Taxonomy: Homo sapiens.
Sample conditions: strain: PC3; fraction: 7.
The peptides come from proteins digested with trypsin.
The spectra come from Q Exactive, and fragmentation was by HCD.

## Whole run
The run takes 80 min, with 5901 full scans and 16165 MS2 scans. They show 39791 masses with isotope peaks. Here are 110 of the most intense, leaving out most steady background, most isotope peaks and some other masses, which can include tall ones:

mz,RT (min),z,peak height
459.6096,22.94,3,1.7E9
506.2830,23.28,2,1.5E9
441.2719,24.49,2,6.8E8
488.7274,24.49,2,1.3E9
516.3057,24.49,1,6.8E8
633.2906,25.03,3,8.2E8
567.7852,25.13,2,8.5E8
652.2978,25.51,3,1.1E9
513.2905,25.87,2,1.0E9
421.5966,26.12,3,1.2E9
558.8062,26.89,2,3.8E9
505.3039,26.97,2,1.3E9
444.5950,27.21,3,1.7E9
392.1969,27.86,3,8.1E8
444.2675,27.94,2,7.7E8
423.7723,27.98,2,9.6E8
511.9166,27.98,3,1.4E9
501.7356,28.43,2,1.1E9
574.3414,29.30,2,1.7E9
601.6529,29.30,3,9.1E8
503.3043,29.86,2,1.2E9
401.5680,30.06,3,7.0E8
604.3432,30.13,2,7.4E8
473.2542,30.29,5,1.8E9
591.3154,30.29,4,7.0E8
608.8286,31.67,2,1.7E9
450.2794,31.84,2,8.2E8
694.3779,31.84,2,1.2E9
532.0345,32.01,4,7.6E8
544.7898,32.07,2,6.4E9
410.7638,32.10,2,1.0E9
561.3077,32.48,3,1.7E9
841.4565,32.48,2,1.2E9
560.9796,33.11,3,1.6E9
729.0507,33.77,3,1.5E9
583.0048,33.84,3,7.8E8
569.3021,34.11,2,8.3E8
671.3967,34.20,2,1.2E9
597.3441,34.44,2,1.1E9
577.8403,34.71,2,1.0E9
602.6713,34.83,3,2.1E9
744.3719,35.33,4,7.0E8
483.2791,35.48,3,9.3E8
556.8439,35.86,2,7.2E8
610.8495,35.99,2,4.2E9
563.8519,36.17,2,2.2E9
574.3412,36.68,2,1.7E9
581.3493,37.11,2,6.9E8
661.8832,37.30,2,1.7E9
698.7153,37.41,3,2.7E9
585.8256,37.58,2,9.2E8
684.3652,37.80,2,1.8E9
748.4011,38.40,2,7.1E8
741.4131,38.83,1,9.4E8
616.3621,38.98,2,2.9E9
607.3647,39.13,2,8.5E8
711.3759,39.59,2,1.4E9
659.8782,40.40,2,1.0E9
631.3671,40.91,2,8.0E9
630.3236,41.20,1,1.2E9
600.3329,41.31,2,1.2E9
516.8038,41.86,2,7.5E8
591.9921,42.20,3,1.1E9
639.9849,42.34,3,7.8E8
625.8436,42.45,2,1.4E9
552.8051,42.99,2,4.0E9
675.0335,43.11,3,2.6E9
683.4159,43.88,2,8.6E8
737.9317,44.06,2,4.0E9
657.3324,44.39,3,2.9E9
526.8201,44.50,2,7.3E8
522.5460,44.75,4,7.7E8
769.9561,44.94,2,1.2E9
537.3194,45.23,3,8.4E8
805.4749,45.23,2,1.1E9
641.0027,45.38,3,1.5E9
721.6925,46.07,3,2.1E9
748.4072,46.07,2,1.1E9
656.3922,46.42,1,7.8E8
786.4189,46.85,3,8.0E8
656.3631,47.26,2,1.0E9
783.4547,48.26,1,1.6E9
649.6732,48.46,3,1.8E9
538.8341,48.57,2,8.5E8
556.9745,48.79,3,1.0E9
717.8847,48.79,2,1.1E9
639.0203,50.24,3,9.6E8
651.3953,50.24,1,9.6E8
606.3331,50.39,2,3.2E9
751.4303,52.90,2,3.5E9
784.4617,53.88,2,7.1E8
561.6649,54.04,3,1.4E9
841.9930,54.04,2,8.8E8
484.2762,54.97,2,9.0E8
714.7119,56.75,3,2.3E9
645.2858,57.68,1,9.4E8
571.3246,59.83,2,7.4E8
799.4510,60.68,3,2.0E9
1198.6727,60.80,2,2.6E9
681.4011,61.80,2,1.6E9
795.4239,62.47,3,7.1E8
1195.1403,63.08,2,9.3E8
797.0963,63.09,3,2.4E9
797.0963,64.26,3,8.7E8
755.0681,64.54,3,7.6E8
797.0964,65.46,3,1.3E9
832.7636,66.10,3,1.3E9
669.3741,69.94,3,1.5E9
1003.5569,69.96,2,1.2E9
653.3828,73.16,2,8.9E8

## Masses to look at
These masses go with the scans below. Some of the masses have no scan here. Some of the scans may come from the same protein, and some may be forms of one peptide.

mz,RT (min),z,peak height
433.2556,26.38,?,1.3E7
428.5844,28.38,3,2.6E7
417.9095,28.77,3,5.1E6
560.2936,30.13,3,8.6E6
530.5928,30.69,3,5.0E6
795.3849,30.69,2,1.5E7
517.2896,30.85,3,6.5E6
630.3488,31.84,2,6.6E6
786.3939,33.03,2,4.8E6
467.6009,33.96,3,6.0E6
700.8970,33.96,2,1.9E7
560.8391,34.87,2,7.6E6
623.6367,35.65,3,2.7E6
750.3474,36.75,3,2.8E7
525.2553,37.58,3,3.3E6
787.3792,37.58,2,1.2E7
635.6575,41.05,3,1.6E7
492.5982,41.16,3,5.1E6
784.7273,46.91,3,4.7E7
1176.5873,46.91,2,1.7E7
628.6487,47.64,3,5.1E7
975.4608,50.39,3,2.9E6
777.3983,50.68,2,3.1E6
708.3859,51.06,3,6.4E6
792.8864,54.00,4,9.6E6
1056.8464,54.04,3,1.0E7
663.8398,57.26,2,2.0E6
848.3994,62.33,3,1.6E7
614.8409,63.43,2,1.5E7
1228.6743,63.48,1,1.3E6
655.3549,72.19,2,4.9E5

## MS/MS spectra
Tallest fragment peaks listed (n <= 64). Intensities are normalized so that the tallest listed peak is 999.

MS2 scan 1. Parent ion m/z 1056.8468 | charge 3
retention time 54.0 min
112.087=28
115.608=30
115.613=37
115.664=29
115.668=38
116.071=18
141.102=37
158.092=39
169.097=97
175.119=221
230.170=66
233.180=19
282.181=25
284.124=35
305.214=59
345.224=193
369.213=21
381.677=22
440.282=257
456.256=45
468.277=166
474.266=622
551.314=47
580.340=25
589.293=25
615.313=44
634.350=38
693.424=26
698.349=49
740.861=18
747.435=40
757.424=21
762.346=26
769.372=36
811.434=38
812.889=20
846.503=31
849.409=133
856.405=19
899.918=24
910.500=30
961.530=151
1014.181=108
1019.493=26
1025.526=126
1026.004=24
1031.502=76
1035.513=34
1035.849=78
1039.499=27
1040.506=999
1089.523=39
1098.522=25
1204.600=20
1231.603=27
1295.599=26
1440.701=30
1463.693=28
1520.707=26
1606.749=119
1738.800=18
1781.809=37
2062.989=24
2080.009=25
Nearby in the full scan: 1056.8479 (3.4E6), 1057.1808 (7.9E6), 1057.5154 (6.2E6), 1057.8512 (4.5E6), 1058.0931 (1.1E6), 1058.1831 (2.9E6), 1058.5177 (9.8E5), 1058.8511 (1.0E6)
Peak annotations: 175.12 (y1) | 345.22 (y3) | 474.27 (y4) | 589.29 (y5) | 849.41 (y7) | 740.86 (y13(2+)) | 769.37 (y14(2+)) | 812.89 (y15(2+)) | 856.41 (y16(2+)) | 899.92 (y17(2+)) | 2080.01 (y20) | 1040.51 (y20(2+)) | 468.28 (b1) | 615.31 (b2) | 762.35 (b3) | 1089.52 (b6) | 158.09 (y1-NH3) | 456.26 (y4-H2O) | 1295.60 (y11-NH3) | 1463.69 (y13-NH3) | 1520.71 (y14-NH3) | 1606.75 (y15-H2O) | 1781.81 (y17-NH3) | 2062.99 (y20-NH3) | 1031.50 (y20-H2O(2+)) | 551.31 (b2-CH4SO) | 698.35 (b3-CH4SO) | 811.43 (b4-CH4SO) | 910.50 (b5-CH4SO) | 1025.53 (b6-CH4SO) | 440.28 (a1) | 1035.51 (prec-CH4SO(3+)) | 141.10 (PA-CO internal) | 169.10 (PA internal) | 282.18 (PAI internal) | 284.12 (DPA internal) | 369.21 (PAIS internal) | 112.09 (imm(R-NH3)) | 305.21 (intact tag) | 1035.85 (prec-CH4SO(3+) 13C)
Assignment: (+304.21)-YM(+15.99)M(+15.99)IVDPAISSSGPAGSYRPYDEGLR (confident)

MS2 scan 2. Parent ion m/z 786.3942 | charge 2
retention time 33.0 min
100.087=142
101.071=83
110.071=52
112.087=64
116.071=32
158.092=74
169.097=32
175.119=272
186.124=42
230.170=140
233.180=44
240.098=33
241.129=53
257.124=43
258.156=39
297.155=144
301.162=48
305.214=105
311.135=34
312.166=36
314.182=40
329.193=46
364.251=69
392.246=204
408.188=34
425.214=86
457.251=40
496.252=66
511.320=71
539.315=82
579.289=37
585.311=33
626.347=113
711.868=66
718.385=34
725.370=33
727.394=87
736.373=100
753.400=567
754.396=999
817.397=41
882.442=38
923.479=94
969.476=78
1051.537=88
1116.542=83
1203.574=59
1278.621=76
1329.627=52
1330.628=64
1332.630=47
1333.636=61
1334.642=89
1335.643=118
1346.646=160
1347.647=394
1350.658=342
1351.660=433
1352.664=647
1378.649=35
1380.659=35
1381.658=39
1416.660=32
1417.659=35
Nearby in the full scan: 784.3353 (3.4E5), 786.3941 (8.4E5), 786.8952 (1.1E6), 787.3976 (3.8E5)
Peak annotations: 175.12 (y1) | 817.40 (y7) | 392.25 (b1) | 539.32 (b2) | 626.35 (b3) | 923.48 (b6) | 1051.54 (b7) | 158.09 (y1-NH3) | 258.16 (y2-CH4SO) | 329.19 (y3-CH4SO) | 457.25 (y4-CH4SO) | 585.31 (y5-CH4SO) | 753.40 (y7-CH4SO) | 882.44 (y8-CH4SO) | 969.48 (y9-CH4SO) | 1116.54 (y10-CH4SO) | 364.25 (a1) | 511.32 (a2) | 754.40 (prec-CH4SO(2+)) | 101.07 (imm(Q)) | 112.09 (imm(R-NH3)) | 305.21 (intact tag)
Assignment: (+304.21)-SFSEPAQQAM(+15.99)R (confident)

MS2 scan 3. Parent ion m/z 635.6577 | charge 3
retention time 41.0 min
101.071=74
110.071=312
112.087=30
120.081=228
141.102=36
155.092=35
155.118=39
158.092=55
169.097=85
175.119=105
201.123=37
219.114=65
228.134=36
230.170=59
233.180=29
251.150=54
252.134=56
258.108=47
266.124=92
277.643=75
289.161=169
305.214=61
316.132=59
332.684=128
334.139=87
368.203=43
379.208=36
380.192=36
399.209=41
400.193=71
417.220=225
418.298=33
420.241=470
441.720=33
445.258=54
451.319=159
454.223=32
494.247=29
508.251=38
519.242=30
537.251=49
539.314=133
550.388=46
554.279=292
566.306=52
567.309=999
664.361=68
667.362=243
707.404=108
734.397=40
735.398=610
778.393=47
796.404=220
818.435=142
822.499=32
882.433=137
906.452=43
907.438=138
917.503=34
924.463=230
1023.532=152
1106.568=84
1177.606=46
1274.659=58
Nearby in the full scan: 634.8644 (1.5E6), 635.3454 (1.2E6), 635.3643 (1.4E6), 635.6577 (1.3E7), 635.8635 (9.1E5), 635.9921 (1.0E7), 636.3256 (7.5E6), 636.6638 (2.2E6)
Peak annotations: 175.12 (y1) | 289.16 (y3) | 417.22 (y4) | 554.28 (y5) | 277.64 (y5(2+)) | 667.36 (y6) | 796.40 (y7) | 924.46 (y8) | 1023.53 (y9) | 420.24 (b1) | 567.31 (b2) | 664.36 (b3) | 735.40 (b4) | 882.43 (b5) | 158.09 (y1-NH3) | 399.21 (y4-H2O) | 400.19 (y4-NH3) | 537.25 (y5-NH3) | 778.39 (y7-H2O) | 906.45 (y8-H2O) | 907.44 (y8-NH3) | 454.22 (y8-NH3(2+)) | 1106.57 (y10-CH4SO) | 1177.61 (y11-CH4SO) | 1274.66 (y12-CH4SO) | 818.44 (b5-CH4SO) | 917.50 (b6-CH4SO) | 539.31 (a2) | 707.40 (a4) | 141.10 (PA-CO internal) | 169.10 (PA internal) | 228.13 (VQ internal) | 251.15 (LH internal) | 258.11 (QE internal) | 266.12 (HQ internal) | 316.13 (PAM(+15.99) internal) | 379.21 (LHQ internal) | 380.19 (ELH internal) | 508.25 (QELH internal) | 101.07 (imm(Q)) | 110.07 (imm(H)) | 112.09 (imm(R-NH3)) | 120.08 (imm(F)) | 305.21 (intact tag)
Assignment: (+304.21)-DFPAM(+15.99)VQELHQGGR (confident)

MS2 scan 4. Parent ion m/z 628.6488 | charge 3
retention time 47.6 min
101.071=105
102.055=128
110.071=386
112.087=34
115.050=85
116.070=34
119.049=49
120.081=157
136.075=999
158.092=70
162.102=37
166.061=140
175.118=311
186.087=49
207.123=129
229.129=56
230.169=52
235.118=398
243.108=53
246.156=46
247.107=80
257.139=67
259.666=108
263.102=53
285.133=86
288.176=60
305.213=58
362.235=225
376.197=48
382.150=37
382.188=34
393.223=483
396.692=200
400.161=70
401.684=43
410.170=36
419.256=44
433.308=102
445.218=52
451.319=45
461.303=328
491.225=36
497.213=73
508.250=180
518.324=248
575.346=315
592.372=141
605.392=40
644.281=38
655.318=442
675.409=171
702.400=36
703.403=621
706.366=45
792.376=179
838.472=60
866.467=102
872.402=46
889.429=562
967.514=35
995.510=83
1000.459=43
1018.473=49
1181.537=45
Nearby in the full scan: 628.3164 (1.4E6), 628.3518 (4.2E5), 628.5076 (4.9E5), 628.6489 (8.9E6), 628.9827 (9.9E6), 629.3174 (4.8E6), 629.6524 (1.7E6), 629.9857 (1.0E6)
Peak annotations: 175.12 (y1) | 246.16 (y2) | 393.22 (y3) | 508.25 (y4) | 655.32 (y5) | 792.38 (y6) | 396.69 (y6(2+)) | 889.43 (y7) | 445.22 (y7(2+)) | 1018.47 (y8) | 1181.54 (y9) | 362.24 (b1) | 461.30 (b2) | 518.32 (b3) | 575.35 (b4) | 703.40 (b5) | 866.47 (b6) | 995.51 (b7) | 158.09 (y1-NH3) | 229.13 (y2-NH3) | 376.20 (y3-NH3) | 491.23 (y4-NH3) | 872.40 (y7-NH3) | 1000.46 (y8-H2O) | 433.31 (a2) | 675.41 (a5) | 838.47 (a6) | 967.51 (a7) | 115.05 (GG internal) | 186.09 (GQ internal) | 207.12 (PH-CO internal) | 235.12 (PH internal) | 243.11 (GGQ internal) | 257.14 (HF-CO internal) | 263.10 (FD internal) | 285.13 (HF internal) | 382.19 (PHF internal) | 400.16 (HFD internal) | 410.17 (FDF internal) | 497.21 (PHFD internal) | 644.28 (PHFDF internal) | 101.07 (imm(Q)) | 102.06 (imm(E)) | 110.07 (imm(H)) | 112.09 (imm(R-NH3)) | 120.08 (imm(F)) | 136.08 (imm(Y)) | 305.21 (intact tag)
Assignment: (+304.21)-GVGGQYEPHFDFAR (confident)

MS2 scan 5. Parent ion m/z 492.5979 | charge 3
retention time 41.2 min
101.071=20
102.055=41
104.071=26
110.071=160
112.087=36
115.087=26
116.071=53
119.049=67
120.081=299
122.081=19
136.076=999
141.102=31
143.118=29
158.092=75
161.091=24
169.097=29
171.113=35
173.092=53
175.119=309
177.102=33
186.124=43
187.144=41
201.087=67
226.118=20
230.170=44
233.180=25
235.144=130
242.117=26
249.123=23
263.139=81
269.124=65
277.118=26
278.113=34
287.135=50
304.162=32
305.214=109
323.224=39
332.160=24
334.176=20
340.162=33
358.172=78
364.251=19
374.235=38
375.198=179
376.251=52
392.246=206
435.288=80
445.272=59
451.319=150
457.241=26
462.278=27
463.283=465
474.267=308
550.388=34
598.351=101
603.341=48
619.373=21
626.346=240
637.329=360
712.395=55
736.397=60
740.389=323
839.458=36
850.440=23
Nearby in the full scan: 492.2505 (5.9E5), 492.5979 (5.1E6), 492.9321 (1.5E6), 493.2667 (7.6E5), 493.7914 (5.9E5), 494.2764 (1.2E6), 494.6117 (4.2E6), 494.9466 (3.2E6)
Peak annotations: 175.12 (y1) | 304.16 (y2) | 375.20 (y3) | 474.27 (y4) | 637.33 (y5) | 736.40 (y6) | 850.44 (y7) | 392.25 (b1) | 463.28 (b2) | 626.35 (b3) | 740.39 (b4) | 839.46 (b5) | 158.09 (y1-NH3) | 287.14 (y2-NH3) | 358.17 (y3-NH3) | 457.24 (y4-NH3) | 445.27 (b2-H2O) | 364.25 (a1) | 435.29 (a2) | 598.35 (a3) | 712.40 (a4) | 143.12 (VA-CO internal) | 171.11 (VA internal) | 173.09 (AE-CO internal) | 201.09 (AE internal) | 235.14 (VY-CO internal) | 263.14 (VY internal) | 278.11 (YN internal) | 334.18 (YVA internal) | 102.06 (imm(E)) | 112.09 (imm(R-NH3)) | 136.08 (imm(Y)) | 305.21 (intact tag)
Assignment: (+304.21)-SAYNVYVAER (confident)

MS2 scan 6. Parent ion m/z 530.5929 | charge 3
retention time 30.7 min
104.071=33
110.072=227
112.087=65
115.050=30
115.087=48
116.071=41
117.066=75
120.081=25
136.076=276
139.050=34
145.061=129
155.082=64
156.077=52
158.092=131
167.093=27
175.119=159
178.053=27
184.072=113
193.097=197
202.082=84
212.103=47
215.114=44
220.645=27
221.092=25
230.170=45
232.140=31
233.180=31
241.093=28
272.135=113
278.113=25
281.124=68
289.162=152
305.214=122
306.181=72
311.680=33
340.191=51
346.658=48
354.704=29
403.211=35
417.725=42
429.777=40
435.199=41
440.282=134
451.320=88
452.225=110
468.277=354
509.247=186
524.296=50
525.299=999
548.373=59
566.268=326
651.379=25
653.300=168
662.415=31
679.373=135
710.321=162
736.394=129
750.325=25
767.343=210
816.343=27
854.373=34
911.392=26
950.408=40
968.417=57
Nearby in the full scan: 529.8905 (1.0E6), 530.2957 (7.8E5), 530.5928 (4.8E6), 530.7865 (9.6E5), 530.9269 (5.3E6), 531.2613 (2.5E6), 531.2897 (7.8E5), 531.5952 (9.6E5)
Peak annotations: 175.12 (y1) | 232.14 (y2) | 289.16 (y3) | 452.23 (y4) | 509.25 (y5) | 566.27 (y6) | 653.30 (y7) | 710.32 (y8) | 767.34 (y9) | 854.37 (y10) | 911.39 (y11) | 968.42 (y12) | 468.28 (b1) | 525.30 (b2) | 679.37 (b4) | 736.39 (b5) | 158.09 (y1-NH3) | 215.11 (y2-NH3) | 272.14 (y3-NH3) | 435.20 (y4-NH3) | 346.66 (y8-H2O(2+)) | 950.41 (y12-H2O) | 440.28 (a1) | 651.38 (a4) | 115.05 (GG internal) | 117.07 (GS-CO internal) | 145.06 (GS internal) | 155.08 (GP internal) | 184.07 (GGS-H2O internal) | 193.10 (GY-CO internal) | 202.08 (GGS internal) | 212.10 (GPG internal) | 221.09 (GY internal) | 278.11 (GGY internal) | 112.09 (imm(R-NH3)) | 136.08 (imm(Y)) | 305.21 (intact tag)
Assignment: (+304.21)-YGPGGSGGSGGYGGR (confident)

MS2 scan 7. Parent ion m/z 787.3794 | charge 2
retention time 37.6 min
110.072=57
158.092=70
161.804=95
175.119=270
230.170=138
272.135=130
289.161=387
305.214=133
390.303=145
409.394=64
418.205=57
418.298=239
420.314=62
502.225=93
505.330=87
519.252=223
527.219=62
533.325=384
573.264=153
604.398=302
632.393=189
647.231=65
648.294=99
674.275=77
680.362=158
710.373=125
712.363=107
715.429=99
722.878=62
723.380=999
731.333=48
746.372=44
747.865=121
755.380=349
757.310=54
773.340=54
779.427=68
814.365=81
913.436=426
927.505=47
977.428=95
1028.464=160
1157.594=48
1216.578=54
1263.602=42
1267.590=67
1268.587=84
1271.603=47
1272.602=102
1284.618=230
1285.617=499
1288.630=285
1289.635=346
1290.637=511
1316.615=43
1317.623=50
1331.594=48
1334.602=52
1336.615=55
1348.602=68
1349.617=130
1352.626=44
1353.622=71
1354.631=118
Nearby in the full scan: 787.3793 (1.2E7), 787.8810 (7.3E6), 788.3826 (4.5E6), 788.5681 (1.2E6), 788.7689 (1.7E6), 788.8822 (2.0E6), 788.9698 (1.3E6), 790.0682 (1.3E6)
Peak annotations: 175.12 (y1) | 289.16 (y2) | 418.21 (y3) | 519.25 (y4) | 648.29 (y5) | 418.30 (b1) | 533.33 (b2) | 632.39 (b3) | 779.43 (b4) | 158.09 (y1-NH3) | 272.14 (y2-NH3) | 502.23 (y4-NH3) | 731.33 (y6-CH4SO) | 715.43 (b4-CH4SO) | 1267.59 (b8-H2O) | 390.30 (a1) | 505.33 (a2) | 604.40 (a3) | 755.38 (prec-CH4SO(2+)) | 305.21 (intact tag) | 1268.59 (b8-H2O 13C)
Assignment: (+304.21)-LDVM(+15.99)M(+15.99)ETENR (confident)

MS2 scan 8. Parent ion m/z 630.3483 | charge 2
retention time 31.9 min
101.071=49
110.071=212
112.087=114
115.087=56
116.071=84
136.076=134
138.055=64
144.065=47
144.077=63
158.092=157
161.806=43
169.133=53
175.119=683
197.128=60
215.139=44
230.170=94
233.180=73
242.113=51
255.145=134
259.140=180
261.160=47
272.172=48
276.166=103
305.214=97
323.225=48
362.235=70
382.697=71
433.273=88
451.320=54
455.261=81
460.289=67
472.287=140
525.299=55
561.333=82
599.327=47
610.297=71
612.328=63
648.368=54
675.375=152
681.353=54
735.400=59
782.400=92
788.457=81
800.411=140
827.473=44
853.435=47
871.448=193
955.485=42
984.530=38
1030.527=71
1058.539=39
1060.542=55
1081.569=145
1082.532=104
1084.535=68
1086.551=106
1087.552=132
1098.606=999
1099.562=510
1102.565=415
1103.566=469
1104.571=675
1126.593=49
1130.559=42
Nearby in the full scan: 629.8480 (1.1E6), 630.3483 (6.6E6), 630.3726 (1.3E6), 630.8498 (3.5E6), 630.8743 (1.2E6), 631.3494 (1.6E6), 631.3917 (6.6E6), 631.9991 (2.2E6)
Peak annotations: 175.12 (y1) | 276.17 (y2) | 460.29 (y4) | 561.33 (y5) | 648.37 (y6) | 735.40 (y7) | 362.24 (b1) | 525.30 (b2) | 612.33 (b3) | 800.41 (b5) | 871.45 (b6) | 984.53 (b7) | 158.09 (y1-NH3) | 259.14 (y2-NH3) | 681.35 (b4-H2O) | 782.40 (b5-H2O) | 853.44 (b6-H2O) | 112.09 (imm(R-NH3)) | 136.08 (imm(Y)) | 305.21 (intact tag)
Assignment: (+304.21)-GYSSTAITR (confident)

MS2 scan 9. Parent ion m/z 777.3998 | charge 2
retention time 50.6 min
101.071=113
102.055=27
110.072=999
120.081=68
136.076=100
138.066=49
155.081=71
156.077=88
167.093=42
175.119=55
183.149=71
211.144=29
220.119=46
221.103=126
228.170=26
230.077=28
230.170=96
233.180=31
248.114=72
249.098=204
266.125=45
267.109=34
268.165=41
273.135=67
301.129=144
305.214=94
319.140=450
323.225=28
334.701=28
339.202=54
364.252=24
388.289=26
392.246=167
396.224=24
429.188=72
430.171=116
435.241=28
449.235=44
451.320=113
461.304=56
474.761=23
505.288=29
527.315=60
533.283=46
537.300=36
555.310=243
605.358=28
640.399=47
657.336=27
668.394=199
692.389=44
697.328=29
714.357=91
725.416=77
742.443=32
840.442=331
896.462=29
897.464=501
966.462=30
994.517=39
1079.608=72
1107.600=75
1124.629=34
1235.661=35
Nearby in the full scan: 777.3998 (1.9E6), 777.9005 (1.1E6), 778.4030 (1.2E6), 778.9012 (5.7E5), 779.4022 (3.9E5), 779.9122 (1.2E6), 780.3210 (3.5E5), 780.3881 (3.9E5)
Peak annotations: 319.14 (y2) | 657.34 (y5) | 714.36 (y6) | 392.25 (b1) | 555.31 (b2) | 668.39 (b3) | 725.42 (b4) | 840.44 (b5) | 897.46 (b6) | 994.52 (b7) | 1107.60 (b8) | 1235.66 (b9) | 301.13 (y2-H2O) | 429.19 (y3-H2O) | 430.17 (y3-NH3) | 697.33 (y6-NH3) | 537.30 (b2-H2O) | 364.25 (a1) | 527.32 (a2) | 640.40 (a3) | 1079.61 (a8) | 155.08 (GP internal) | 183.15 (PL-CO internal) | 211.14 (PL internal) | 230.08 (GDG internal) | 266.13 (QH internal) | 268.17 (GPL internal) | 339.20 (PLQ internal) | 396.22 (GPLQ internal) | 101.07 (imm(Q)) | 110.07 (imm(H)) | 136.08 (imm(Y)) | 305.21 (intact tag)
Assignment: (+304.21)-SYLGDGPLQHY (confident)

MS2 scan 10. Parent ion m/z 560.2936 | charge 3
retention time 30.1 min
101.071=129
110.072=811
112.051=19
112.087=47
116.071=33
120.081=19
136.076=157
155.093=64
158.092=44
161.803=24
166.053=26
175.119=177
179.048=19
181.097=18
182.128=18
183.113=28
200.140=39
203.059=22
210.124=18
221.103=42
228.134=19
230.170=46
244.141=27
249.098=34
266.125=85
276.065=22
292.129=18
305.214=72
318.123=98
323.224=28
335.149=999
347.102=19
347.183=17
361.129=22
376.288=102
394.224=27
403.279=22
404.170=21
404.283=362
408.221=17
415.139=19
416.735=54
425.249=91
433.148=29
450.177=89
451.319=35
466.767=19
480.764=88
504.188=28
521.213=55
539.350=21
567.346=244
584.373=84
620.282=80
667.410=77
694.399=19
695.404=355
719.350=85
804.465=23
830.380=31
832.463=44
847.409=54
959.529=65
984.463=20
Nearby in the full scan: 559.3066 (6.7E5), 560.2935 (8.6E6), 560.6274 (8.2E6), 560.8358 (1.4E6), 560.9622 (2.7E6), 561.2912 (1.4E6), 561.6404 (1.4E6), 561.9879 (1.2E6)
Peak annotations: 175.12 (y1) | 335.15 (y2) | 450.18 (y3) | 521.21 (y4) | 620.28 (y5) | 719.35 (y6) | 847.41 (y7) | 984.46 (y8) | 404.28 (b1) | 567.35 (b2) | 695.40 (b3) | 832.46 (b4) | 416.74 (b4(2+)) | 480.76 (b5(2+)) | 158.09 (y1-NH3) | 318.12 (y2-NH3) | 433.15 (y3-NH3) | 504.19 (y4-NH3) | 830.38 (y7-NH3) | 408.22 (b4-NH3(2+)) | 376.29 (a1) | 539.35 (a2) | 667.41 (a3) | 804.47 (a4) | 200.14 (QV-CO internal) | 228.13 (QV internal) | 266.13 (QH internal) | 276.07 (N(+0.98)C(+57.02) internal) | 292.13 (YQ internal) | 347.10 (AN(+0.98)C(+57.02) internal) | 101.07 (imm(Q)) | 110.07 (imm(H)) | 112.09 (imm(R-NH3)) | 136.08 (imm(Y)) | 305.21 (intact tag)
Assignment: (+304.21)-VYQHQVVAN(+0.98)C(+57.02)R (confident)

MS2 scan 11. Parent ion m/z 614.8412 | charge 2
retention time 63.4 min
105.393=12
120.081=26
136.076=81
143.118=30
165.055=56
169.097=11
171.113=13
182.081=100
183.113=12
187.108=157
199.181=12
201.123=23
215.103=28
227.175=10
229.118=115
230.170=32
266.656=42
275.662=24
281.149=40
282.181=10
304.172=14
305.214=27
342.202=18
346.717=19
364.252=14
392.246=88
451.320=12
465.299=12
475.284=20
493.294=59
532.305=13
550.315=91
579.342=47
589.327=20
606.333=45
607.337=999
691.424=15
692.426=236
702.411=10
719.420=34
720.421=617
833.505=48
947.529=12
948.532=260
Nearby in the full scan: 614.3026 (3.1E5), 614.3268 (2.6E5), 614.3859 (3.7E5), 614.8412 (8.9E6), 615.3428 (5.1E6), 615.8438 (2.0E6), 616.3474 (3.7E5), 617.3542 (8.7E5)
Peak annotations: 182.08 (y1) | 281.15 (y2) | 392.25 (b1) | 493.29 (b2) | 550.32 (b3) | 607.34 (b4) | 720.42 (b5) | 833.51 (b6) | 948.53 (b7) | 475.28 (b2-H2O) | 532.31 (b3-H2O) | 589.33 (b4-H2O) | 702.41 (b5-H2O) | 364.25 (a1) | 465.30 (a2) | 579.34 (a4) | 692.43 (a5) | 606.33 (prec-NH3(2+)) | 143.12 (GI-CO internal) | 171.11 (GI internal) | 187.11 (DV-CO internal) | 199.18 (IL-CO internal) | 201.12 (LD-CO internal) | 215.10 (DV internal) | 227.18 (IL internal) | 229.12 (LD internal) | 342.20 (ILD internal) | 136.08 (imm(Y)) | 305.21 (intact tag)
Assignment: (+304.21)-STGGILDVY (confident)

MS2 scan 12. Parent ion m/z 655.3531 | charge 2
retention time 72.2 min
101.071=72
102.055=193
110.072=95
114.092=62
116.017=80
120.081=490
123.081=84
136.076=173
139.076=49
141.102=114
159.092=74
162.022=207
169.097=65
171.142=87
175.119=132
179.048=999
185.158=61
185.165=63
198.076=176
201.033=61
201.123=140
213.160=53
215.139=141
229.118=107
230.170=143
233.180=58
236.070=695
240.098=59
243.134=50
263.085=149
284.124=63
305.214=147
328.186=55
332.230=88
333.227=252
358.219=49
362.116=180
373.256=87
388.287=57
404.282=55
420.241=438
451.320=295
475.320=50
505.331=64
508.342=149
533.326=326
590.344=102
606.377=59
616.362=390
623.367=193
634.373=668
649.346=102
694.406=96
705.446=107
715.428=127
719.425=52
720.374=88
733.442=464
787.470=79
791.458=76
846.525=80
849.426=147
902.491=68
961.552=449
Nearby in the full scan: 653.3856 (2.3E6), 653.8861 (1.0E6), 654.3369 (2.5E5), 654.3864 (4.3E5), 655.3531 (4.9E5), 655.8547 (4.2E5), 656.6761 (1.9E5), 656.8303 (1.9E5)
Peak annotations: 179.05 (y1) | 236.07 (y2) | 420.24 (b1) | 533.33 (b2) | 634.37 (b3) | 733.44 (b4) | 846.53 (b5) | 961.55 (b6) | 616.36 (b3-H2O) | 715.43 (b4-H2O) | 505.33 (a2) | 606.38 (a3) | 705.45 (a4) | 185.17 (VL-CO internal) | 201.12 (TV internal) | 213.16 (VL internal) | 215.14 (IT internal) | 229.12 (LD internal) | 328.19 (VLD internal) | 305.21 (intact tag)
Assignment: (+304.21)-DITVLDLGC(+57.02) (confident)

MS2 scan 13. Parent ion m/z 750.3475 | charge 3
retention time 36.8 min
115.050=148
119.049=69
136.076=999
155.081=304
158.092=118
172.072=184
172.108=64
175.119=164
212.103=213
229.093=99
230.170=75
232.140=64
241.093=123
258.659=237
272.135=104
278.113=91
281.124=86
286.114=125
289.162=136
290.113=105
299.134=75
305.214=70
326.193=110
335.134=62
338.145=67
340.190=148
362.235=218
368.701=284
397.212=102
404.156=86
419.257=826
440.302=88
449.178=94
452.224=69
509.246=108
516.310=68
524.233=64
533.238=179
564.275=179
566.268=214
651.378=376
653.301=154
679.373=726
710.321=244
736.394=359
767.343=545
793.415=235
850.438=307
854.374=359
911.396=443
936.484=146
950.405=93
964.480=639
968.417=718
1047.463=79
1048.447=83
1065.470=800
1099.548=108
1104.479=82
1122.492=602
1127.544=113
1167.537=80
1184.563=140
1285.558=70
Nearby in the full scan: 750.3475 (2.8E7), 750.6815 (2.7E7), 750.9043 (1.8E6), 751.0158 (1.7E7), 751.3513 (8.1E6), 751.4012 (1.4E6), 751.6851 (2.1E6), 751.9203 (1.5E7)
Against scan 6, this peptide measures about 659.26 Da heavier. Recurring here: that scan's y5, y6, y7, y8, y9, y10, y11 and y12. Moved by the same mass: that scan's b1 to 1127.54 (b9 here), b2 to 1184.56 (b10 here).
Peak annotations: 175.12 (y1) | 232.14 (y2) | 289.16 (y3) | 452.22 (y4) | 509.25 (y5) | 566.27 (y6) | 653.30 (y7) | 710.32 (y8) | 767.34 (y9) | 854.37 (y10) | 911.40 (y11) | 968.42 (y12) | 1065.47 (y13) | 533.24 (y13(2+)) | 1122.49 (y14) | 1285.56 (y15) | 362.24 (b1) | 419.26 (b2) | 516.31 (b3) | 679.37 (b4) | 736.39 (b5) | 793.42 (b6) | 850.44 (b7) | 964.48 (b8) | 1127.54 (b9) | 1184.56 (b10) | 158.09 (y1-NH3) | 272.14 (y3-NH3) | 950.41 (y12-H2O) | 1047.46 (y13-H2O) | 1048.45 (y13-NH3) | 524.23 (y13-H2O(2+)) | 1104.48 (y14-H2O) | 1167.54 (b10-NH3) | 651.38 (a4) | 936.48 (a8) | 1099.55 (a9) | 115.05 (GG internal) | 155.08 (GP internal) | 172.07 (GN internal) | 212.10 (GPG internal) | 229.09 (GGN internal) | 278.11 (NY internal) | 286.11 (GGGN internal) | 299.13 (PGGS internal) | 335.13 (GNY internal) | 136.08 (imm(Y)) | 305.21 (intact tag)
Assignment: (+304.21)-GGPYGGGNYGPGGSGGSGGYGGR (confident)

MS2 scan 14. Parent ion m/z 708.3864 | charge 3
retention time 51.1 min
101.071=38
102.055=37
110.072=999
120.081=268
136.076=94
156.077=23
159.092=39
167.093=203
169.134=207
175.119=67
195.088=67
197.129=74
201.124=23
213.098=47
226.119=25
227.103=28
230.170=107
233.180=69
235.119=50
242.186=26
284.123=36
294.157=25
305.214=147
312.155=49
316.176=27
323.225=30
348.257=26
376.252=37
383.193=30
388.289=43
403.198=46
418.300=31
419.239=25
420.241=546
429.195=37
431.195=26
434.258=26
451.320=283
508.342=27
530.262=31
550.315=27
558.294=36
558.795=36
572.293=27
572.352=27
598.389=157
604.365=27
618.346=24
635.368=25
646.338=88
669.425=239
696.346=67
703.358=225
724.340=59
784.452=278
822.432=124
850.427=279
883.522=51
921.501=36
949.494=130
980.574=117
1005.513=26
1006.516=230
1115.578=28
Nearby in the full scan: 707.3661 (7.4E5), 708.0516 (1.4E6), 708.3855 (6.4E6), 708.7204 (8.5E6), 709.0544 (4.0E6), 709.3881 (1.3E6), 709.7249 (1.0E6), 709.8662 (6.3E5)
Peak annotations: 451.32 (y1) | 598.39 (y2) | 669.43 (y3) | 784.45 (y4) | 883.52 (y5) | 980.57 (y6) | 420.24 (b1) | 646.34 (b3) | 703.36 (b4) | 850.43 (b5) | 949.49 (b6) | 1006.52 (b7) | 572.29 (b8(2+)) | 618.35 (a3) | 822.43 (a5) | 921.50 (a6) | 167.09 (GH-CO internal) | 169.13 (PV-CO internal) | 195.09 (GH internal) | 197.13 (PV internal) | 227.10 (PE internal) | 235.12 (HP internal) | 284.12 (PEG internal) | 294.16 (VGH internal) | 312.16 (PVN(+0.98) internal) | 383.19 (PVN(+0.98)A internal) | 431.20 (PEGF internal) | 530.26 (PEGFV internal) | 102.06 (imm(E)) | 110.07 (imm(H)) | 120.08 (imm(F)) | 305.21 (intact tag)
Assignment: (+304.21)-DPEGFVGHPVN(+0.98)AFK(+304.21) (confident)

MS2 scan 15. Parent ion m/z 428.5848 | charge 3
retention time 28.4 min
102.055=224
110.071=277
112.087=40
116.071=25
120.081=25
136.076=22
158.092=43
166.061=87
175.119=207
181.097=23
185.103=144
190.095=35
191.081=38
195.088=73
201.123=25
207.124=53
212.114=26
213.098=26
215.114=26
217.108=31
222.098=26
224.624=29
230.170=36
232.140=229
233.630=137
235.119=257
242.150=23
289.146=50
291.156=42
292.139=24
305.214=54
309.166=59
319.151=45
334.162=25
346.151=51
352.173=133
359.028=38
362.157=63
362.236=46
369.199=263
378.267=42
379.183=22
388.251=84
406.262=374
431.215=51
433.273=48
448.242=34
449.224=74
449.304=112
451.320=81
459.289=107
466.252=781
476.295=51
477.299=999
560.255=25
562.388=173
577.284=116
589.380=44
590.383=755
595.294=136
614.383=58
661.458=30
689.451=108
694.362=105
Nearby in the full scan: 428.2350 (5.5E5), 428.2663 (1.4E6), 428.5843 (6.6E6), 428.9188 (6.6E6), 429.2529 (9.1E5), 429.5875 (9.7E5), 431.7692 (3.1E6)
Peak annotations: 175.12 (y1) | 232.14 (y2) | 369.20 (y3) | 185.10 (y3(2+)) | 466.25 (y4) | 233.63 (y4(2+)) | 595.29 (y5) | 694.36 (y6) | 406.26 (b1) | 477.30 (b2) | 590.38 (b3) | 689.45 (b4) | 158.09 (y1-NH3) | 215.11 (y2-NH3) | 352.17 (y3-NH3) | 448.24 (y4-H2O) | 449.22 (y4-NH3) | 577.28 (y5-H2O) | 289.15 (y5-H2O(2+)) | 459.29 (b2-H2O) | 378.27 (a1) | 449.30 (a2) | 562.39 (a3) | 661.46 (a4) | 195.09 (HG internal) | 207.12 (PH-CO internal) | 235.12 (PH internal) | 292.14 (PHG internal) | 102.06 (imm(E)) | 110.07 (imm(H)) | 112.09 (imm(R-NH3)) | 305.21 (intact tag)
Assignment: (+304.21)-TALVEPHGR (confident)

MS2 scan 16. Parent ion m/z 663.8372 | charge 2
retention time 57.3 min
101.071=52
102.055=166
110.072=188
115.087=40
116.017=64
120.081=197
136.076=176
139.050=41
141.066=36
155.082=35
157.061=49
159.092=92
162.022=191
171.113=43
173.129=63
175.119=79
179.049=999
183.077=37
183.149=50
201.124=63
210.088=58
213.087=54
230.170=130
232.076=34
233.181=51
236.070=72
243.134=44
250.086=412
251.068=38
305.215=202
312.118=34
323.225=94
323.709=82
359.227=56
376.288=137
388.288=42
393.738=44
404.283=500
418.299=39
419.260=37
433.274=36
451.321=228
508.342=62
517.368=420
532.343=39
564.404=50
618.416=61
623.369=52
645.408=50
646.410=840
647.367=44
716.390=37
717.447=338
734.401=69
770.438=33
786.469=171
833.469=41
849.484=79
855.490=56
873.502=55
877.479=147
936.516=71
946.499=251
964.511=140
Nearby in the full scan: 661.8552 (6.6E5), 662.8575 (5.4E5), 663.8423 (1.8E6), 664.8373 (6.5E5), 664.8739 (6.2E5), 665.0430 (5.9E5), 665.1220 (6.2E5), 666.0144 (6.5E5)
Peak annotations: 179.05 (y1) | 250.09 (y2) | 404.28 (b1) | 517.37 (b2) | 646.41 (b3) | 717.45 (b4) | 877.48 (b5) | 964.51 (b6) | 232.08 (y2-H2O) | 946.50 (b6-H2O) | 376.29 (a1) | 618.42 (a3) | 849.48 (a5) | 936.52 (a6) | 173.13 (SI-CO internal) | 201.12 (SI internal) | 243.13 (LE internal) | 102.06 (imm(E)) | 305.22 (intact tag)
Assignment: (+304.21)-VLEAC(+57.02)SIAC(+57.02) (confident)

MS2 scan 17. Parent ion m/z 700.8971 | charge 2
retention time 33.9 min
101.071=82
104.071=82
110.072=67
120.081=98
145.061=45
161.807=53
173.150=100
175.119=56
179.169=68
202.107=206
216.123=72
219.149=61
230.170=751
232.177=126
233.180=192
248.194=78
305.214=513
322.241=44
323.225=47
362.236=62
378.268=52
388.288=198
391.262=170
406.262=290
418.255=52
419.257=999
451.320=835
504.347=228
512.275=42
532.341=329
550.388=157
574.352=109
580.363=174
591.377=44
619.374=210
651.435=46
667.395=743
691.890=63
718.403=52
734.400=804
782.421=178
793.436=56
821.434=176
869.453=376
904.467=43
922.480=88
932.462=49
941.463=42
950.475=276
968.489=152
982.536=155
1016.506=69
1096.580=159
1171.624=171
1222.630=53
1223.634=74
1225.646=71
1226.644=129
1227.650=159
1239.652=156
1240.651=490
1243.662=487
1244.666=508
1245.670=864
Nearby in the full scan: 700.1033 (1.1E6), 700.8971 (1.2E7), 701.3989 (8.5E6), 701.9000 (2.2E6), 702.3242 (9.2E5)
Peak annotations: 451.32 (y1) | 580.36 (y2) | 667.40 (y3) | 782.42 (y4) | 869.45 (y5) | 982.54 (y6) | 419.26 (b1) | 532.34 (b2) | 619.37 (b3) | 734.40 (b4) | 821.43 (b5) | 950.48 (b6) | 932.46 (b6-H2O) | 391.26 (a1) | 504.35 (a2) | 591.38 (a3) | 793.44 (a5) | 922.48 (a6) | 691.89 (prec-H2O(2+)) | 305.21 (intact tag)
Assignment: (+304.21)-NLSDSEK(+304.21) (confident)

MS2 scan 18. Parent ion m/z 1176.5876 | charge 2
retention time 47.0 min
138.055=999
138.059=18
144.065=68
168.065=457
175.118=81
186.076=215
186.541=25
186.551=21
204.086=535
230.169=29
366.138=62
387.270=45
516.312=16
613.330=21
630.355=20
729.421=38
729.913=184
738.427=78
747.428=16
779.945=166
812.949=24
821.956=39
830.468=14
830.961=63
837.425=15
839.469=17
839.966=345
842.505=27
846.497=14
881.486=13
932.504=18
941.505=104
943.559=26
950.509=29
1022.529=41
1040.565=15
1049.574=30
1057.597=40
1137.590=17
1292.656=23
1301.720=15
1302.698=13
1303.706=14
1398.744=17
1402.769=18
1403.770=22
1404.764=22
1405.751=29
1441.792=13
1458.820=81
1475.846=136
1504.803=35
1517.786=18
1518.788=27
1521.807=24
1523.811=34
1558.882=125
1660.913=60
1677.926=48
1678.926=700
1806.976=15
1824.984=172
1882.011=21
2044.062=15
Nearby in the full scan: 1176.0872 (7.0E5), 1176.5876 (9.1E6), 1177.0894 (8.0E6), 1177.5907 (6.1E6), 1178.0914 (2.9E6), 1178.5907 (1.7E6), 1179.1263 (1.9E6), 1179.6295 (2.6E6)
Peak annotations: 175.12 (y1) | 387.27 (y3) | 516.31 (y4) | 630.36 (y5) | 729.42 (y6) | 842.51 (y7) | 943.56 (y8) | 1057.60 (y9) | 747.43 (b4) | 846.50 (b5) | 613.33 (y5-NH3) | 1040.57 (y9-NH3) | 138.06 (HexNAc fragment) | 144.07 (HexNAc fragment) | 168.07 (HexNAc-2H2O) | 186.08 (HexNAc-H2O) | 204.09 (HexNAc) | 366.14 (HexHexNAc) | 738.43 (Y0(2+)) | 839.97 (Y1(2+)) | 941.51 (Y2(2+)) | 1022.53 (Y3(2+)) | 1475.85 (Y0) | 1678.93 (Y1) | 1824.98 (Y1+Fuc) | 1882.01 (Y2) | 2044.06 (Y3)
Assignment: (+304.21)-N(+876.32)NTIVNELVR (fairly confident)

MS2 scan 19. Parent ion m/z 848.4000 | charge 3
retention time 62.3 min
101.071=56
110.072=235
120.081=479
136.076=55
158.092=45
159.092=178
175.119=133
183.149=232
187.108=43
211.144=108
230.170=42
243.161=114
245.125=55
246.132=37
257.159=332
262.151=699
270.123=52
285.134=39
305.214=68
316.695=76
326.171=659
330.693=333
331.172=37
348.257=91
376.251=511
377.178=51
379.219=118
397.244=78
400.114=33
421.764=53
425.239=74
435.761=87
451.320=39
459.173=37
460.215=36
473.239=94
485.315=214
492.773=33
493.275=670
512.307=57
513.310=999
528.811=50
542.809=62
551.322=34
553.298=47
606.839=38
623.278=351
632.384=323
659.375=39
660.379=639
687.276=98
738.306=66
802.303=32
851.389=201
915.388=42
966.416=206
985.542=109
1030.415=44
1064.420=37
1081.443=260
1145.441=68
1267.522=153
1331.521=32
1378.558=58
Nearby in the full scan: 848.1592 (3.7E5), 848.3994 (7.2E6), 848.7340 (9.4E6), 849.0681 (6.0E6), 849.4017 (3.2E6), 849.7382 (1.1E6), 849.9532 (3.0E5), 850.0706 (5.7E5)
Peak annotations: 175.12 (y1) | 262.15 (y2) | 377.18 (y3) | 687.28 (y5) | 802.30 (y6) | 915.39 (y7) | 1030.42 (y8) | 1145.44 (y9) | 1331.52 (y10) | 376.25 (b1) | 513.31 (b2) | 257.16 (b2(2+)) | 660.38 (b3) | 330.69 (b3(2+)) | 379.22 (b4(2+)) | 435.76 (b5(2+)) | 985.54 (b6) | 493.28 (b6(2+)) | 542.81 (b7(2+)) | 606.84 (b8(2+)) | 158.09 (y1-NH3) | 245.13 (y2-NH3) | 460.22 (y4-CH4SO) | 623.28 (y5-CH4SO) | 738.31 (y6-CH4SO) | 851.39 (y7-CH4SO) | 966.42 (y8-CH4SO) | 1081.44 (y9-CH4SO) | 1267.52 (y10-CH4SO) | 348.26 (a1) | 485.32 (a2) | 632.38 (a3) | 183.15 (PL-CO internal) | 211.14 (PL internal) | 285.13 (HF internal) | 326.17 (PLD internal) | 425.24 (PLDV internal) | 459.17 (N(+0.98)DLD internal) | 473.24 (FPLD internal) | 553.30 (PLDVQ internal) | 101.07 (imm(Q)) | 110.07 (imm(H)) | 120.08 (imm(F)) | 136.08 (imm(Y)) | 159.09 (imm(W)) | 305.21 (intact tag)
Assignment: (+304.21)-AHFPLDVQWN(+0.98)DLDYM(+15.99)DSR (confident)

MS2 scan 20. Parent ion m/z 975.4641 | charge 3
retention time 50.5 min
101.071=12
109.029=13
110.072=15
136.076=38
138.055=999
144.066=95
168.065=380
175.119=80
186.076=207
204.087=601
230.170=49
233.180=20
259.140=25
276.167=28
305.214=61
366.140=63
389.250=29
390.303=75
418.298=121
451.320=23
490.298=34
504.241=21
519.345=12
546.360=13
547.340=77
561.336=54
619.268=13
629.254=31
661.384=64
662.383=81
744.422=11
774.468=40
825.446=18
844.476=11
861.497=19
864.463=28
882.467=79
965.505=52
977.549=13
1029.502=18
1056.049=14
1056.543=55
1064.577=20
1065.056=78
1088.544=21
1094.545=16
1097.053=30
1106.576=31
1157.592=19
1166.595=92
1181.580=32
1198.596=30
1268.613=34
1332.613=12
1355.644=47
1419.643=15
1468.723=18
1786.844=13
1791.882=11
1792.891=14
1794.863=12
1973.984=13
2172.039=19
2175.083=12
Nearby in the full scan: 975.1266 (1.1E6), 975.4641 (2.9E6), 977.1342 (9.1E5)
Peak annotations: 175.12 (y1) | 276.17 (y2) | 389.25 (y3) | 490.30 (y4) | 561.34 (y5) | 662.38 (y6) | 825.45 (y7) | 882.47 (y8) | 1029.50 (y9) | 1332.61 (y12) | 1419.64 (y13) | 418.30 (b1) | 547.34 (b2) | 661.38 (b3) | 774.47 (b4) | 861.50 (b5) | 259.14 (y2-NH3) | 864.46 (y8-H2O) | 965.51 (y9-CH4SO) | 1094.55 (y10-CH4SO) | 1181.58 (y11-CH4SO) | 1268.61 (y12-CH4SO) | 1355.64 (y13-CH4SO) | 1468.72 (y14-CH4SO) | 844.48 (b5-NH3) | 1786.84 (b14-H2O) | 390.30 (a1) | 519.35 (a2) | 138.06 (HexNAc fragment) | 144.07 (HexNAc fragment) | 168.07 (HexNAc-2H2O) | 186.08 (HexNAc-H2O) | 204.09 (HexNAc) | 366.14 (HexHexNAc) | 1097.05 (Y0(2+)) | 1198.60 (Y1(2+)) | 136.08 (imm(Y)) | 305.21 (intact tag)
Assignment: (+304.21)-LEN(+730.26)LSSSEM(+15.99)GYTATLTR via the M+1 peak (fairly confident)

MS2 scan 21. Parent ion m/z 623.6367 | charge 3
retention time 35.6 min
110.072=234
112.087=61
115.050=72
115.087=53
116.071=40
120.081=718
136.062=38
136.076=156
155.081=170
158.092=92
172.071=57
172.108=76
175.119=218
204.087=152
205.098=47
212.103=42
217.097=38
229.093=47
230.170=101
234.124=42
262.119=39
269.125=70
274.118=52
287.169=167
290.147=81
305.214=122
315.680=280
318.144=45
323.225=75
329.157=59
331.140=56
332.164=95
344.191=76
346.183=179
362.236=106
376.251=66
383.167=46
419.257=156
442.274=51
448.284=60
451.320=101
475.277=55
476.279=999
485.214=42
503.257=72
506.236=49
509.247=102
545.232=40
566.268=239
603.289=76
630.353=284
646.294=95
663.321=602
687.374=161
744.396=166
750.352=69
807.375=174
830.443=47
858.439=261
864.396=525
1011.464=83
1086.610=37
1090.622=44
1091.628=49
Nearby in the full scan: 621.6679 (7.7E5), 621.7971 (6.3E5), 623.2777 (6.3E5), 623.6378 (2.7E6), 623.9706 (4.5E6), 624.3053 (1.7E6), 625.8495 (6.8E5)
Peak annotations: 175.12 (y1) | 346.18 (y4) | 509.25 (y5) | 566.27 (y6) | 663.32 (y7) | 332.16 (y7(2+)) | 750.35 (y8) | 807.38 (y9) | 864.40 (y10) | 1011.46 (y11) | 506.24 (y11(2+)) | 362.24 (b1) | 419.26 (b2) | 476.28 (b3) | 630.35 (b5) | 687.37 (b6) | 744.40 (b7) | 858.44 (b8) | 158.09 (y1-NH3) | 329.16 (y4-NH3) | 646.29 (y7-NH3) | 448.28 (a3) | 830.44 (a8) | 115.05 (GG internal) | 155.08 (GP internal) | 172.07 (GN internal) | 205.10 (FG internal) | 212.10 (GGP internal) | 229.09 (GGN internal) | 234.12 (NF-CO internal) | 262.12 (NF internal) | 269.13 (GGPG internal) | 318.14 (PGY internal) | 383.17 (PGGGN internal) | 112.09 (imm(R-NH3)) | 120.08 (imm(F)) | 136.08 (imm(Y)) | 305.21 (intact tag)
Assignment: (+304.21)-GGGPGGGNFGGSPGYGGGR (confident)

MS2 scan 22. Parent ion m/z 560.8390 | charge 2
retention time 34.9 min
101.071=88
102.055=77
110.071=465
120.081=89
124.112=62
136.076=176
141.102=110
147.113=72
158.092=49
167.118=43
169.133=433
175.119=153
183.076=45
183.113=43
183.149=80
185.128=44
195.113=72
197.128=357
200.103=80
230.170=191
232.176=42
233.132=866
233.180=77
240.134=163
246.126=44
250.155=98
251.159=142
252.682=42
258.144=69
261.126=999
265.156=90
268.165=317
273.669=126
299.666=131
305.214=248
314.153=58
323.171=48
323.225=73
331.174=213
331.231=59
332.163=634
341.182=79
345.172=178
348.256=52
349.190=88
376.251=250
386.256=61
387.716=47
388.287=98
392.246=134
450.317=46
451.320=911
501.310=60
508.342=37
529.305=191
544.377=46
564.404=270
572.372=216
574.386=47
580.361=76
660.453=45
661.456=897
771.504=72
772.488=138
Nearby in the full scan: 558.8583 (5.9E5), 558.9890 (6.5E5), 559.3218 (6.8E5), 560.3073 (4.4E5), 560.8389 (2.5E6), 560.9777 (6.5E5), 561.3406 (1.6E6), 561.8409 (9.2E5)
Peak annotations: 451.32 (y1) | 564.40 (y2) | 661.46 (y3) | 261.13 (b2) | 332.16 (b3) | 771.50 (y4-H2O) | 772.49 (y4-NH3) | 197.13 (b2-CH4SO) | 268.17 (b3-CH4SO) | 314.15 (b3-H2O) | 233.13 (a2) | 185.13 (LA internal) | 200.10 (AQ internal) | 101.07 (imm(Q)) | 305.21 (intact tag)
Assignment: M(+15.99)LAQPLK(+304.21) (confident)

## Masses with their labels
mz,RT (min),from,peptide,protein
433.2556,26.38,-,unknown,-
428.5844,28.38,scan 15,(+304.21)-TALVEPHGR,SHMT1
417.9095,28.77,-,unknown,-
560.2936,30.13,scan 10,(+304.21)-VYQHQVVAN(+0.98)C(+57.02)R,SHMT1
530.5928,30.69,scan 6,(+304.21)-YGPGGSGGSGGYGGR,HNRNPA2B1
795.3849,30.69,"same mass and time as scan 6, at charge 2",(+304.21)-YGPGGSGGSGGYGGR,HNRNPA2B1
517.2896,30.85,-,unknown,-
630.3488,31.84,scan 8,(+304.21)-GYSSTAITR,GAA
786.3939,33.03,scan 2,(+304.21)-SFSEPAQQAM(+15.99)R,GAA
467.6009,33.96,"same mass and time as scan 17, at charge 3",(+304.21)-NLSDSEK(+304.21),TFAM
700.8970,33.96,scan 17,(+304.21)-NLSDSEK(+304.21),TFAM
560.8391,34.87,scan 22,M(+15.99)LAQPLK(+304.21),SHMT1
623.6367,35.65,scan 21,(+304.21)-GGGPGGGNFGGSPGYGGGR,HNRNPA2B1
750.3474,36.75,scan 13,(+304.21)-GGPYGGGNYGPGGSGGSGGYGGR,HNRNPA2B1
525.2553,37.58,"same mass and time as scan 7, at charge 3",(+304.21)-LDVM(+15.99)M(+15.99)ETENR,GAA
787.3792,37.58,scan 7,(+304.21)-LDVM(+15.99)M(+15.99)ETENR,GAA
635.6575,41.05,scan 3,(+304.21)-DFPAM(+15.99)VQELHQGGR,GAA
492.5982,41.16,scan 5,(+304.21)-SAYNVYVAER,TFAM
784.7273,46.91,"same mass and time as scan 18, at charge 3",(+304.21)-N(+876.32)NTIVNELVR,GAA
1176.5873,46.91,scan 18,(+304.21)-N(+876.32)NTIVNELVR,GAA
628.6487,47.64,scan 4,(+304.21)-GVGGQYEPHFDFAR,P4HA1
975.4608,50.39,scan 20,(+304.21)-LEN(+730.26)LSSSEM(+15.99)GYTATLTR via the M+1 peak,GAA
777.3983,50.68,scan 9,(+304.21)-SYLGDGPLQHY,NCSTN
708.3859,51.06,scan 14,(+304.21)-DPEGFVGHPVN(+0.98)AFK(+304.21),P4HA1
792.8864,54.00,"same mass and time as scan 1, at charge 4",(+304.21)-YM(+15.99)M(+15.99)IVDPAISSSGPAGSYRPYDEGLR,GAA
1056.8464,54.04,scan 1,(+304.21)-YM(+15.99)M(+15.99)IVDPAISSSGPAGSYRPYDEGLR,GAA
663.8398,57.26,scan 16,(+304.21)-VLEAC(+57.02)SIAC(+57.02),SHMT1
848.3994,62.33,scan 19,(+304.21)-AHFPLDVQWN(+0.98)DLDYM(+15.99)DSR,GAA
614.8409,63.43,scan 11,(+304.21)-STGGILDVY,GAA
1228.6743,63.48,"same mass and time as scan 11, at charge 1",(+304.21)-STGGILDVY,GAA
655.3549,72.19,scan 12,(+304.21)-DITVLDLGC(+57.02),RNMT

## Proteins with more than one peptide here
- Scans 1, 2, 3, 7, 8, 11, 18, 19 and 20: 9 peptides of Lysosomal alpha-glucosidase (GAA, P10253). These scans cover residues 138-154, 169-178, 332-340, 377-385, 394-411, 423-436, 438-463, 686-696 and 882-891 of its 952 residues.
- Scans 4 and 14: 2 peptides of Prolyl 4-hydroxylase subunit alpha-1 (P4HA1, P13674). These scans cover residues 73-86 and 421-434 of its 534 residues.
- Scans 5 and 17: 2 peptides of Transcription factor A, mitochondrial (TFAM, Q00059). These scans cover residues 160-169 and 191-197 of its 246 residues.
- Scans 6, 13 and 21: 3 peptides of Heterogeneous nuclear ribonucleoproteins A2/B1 (HNRNPA2B1, P22626). These scans cover residues 248-266 and 328-350 of its 353 residues.
- Scans 10, 15, 16 and 22: 4 peptides of Serine hydroxymethyltransferase, cytosolic (SHMT1, P34896). These scans cover residues 21-27, 129-137, 326-336 and 376-384 of its 483 residues.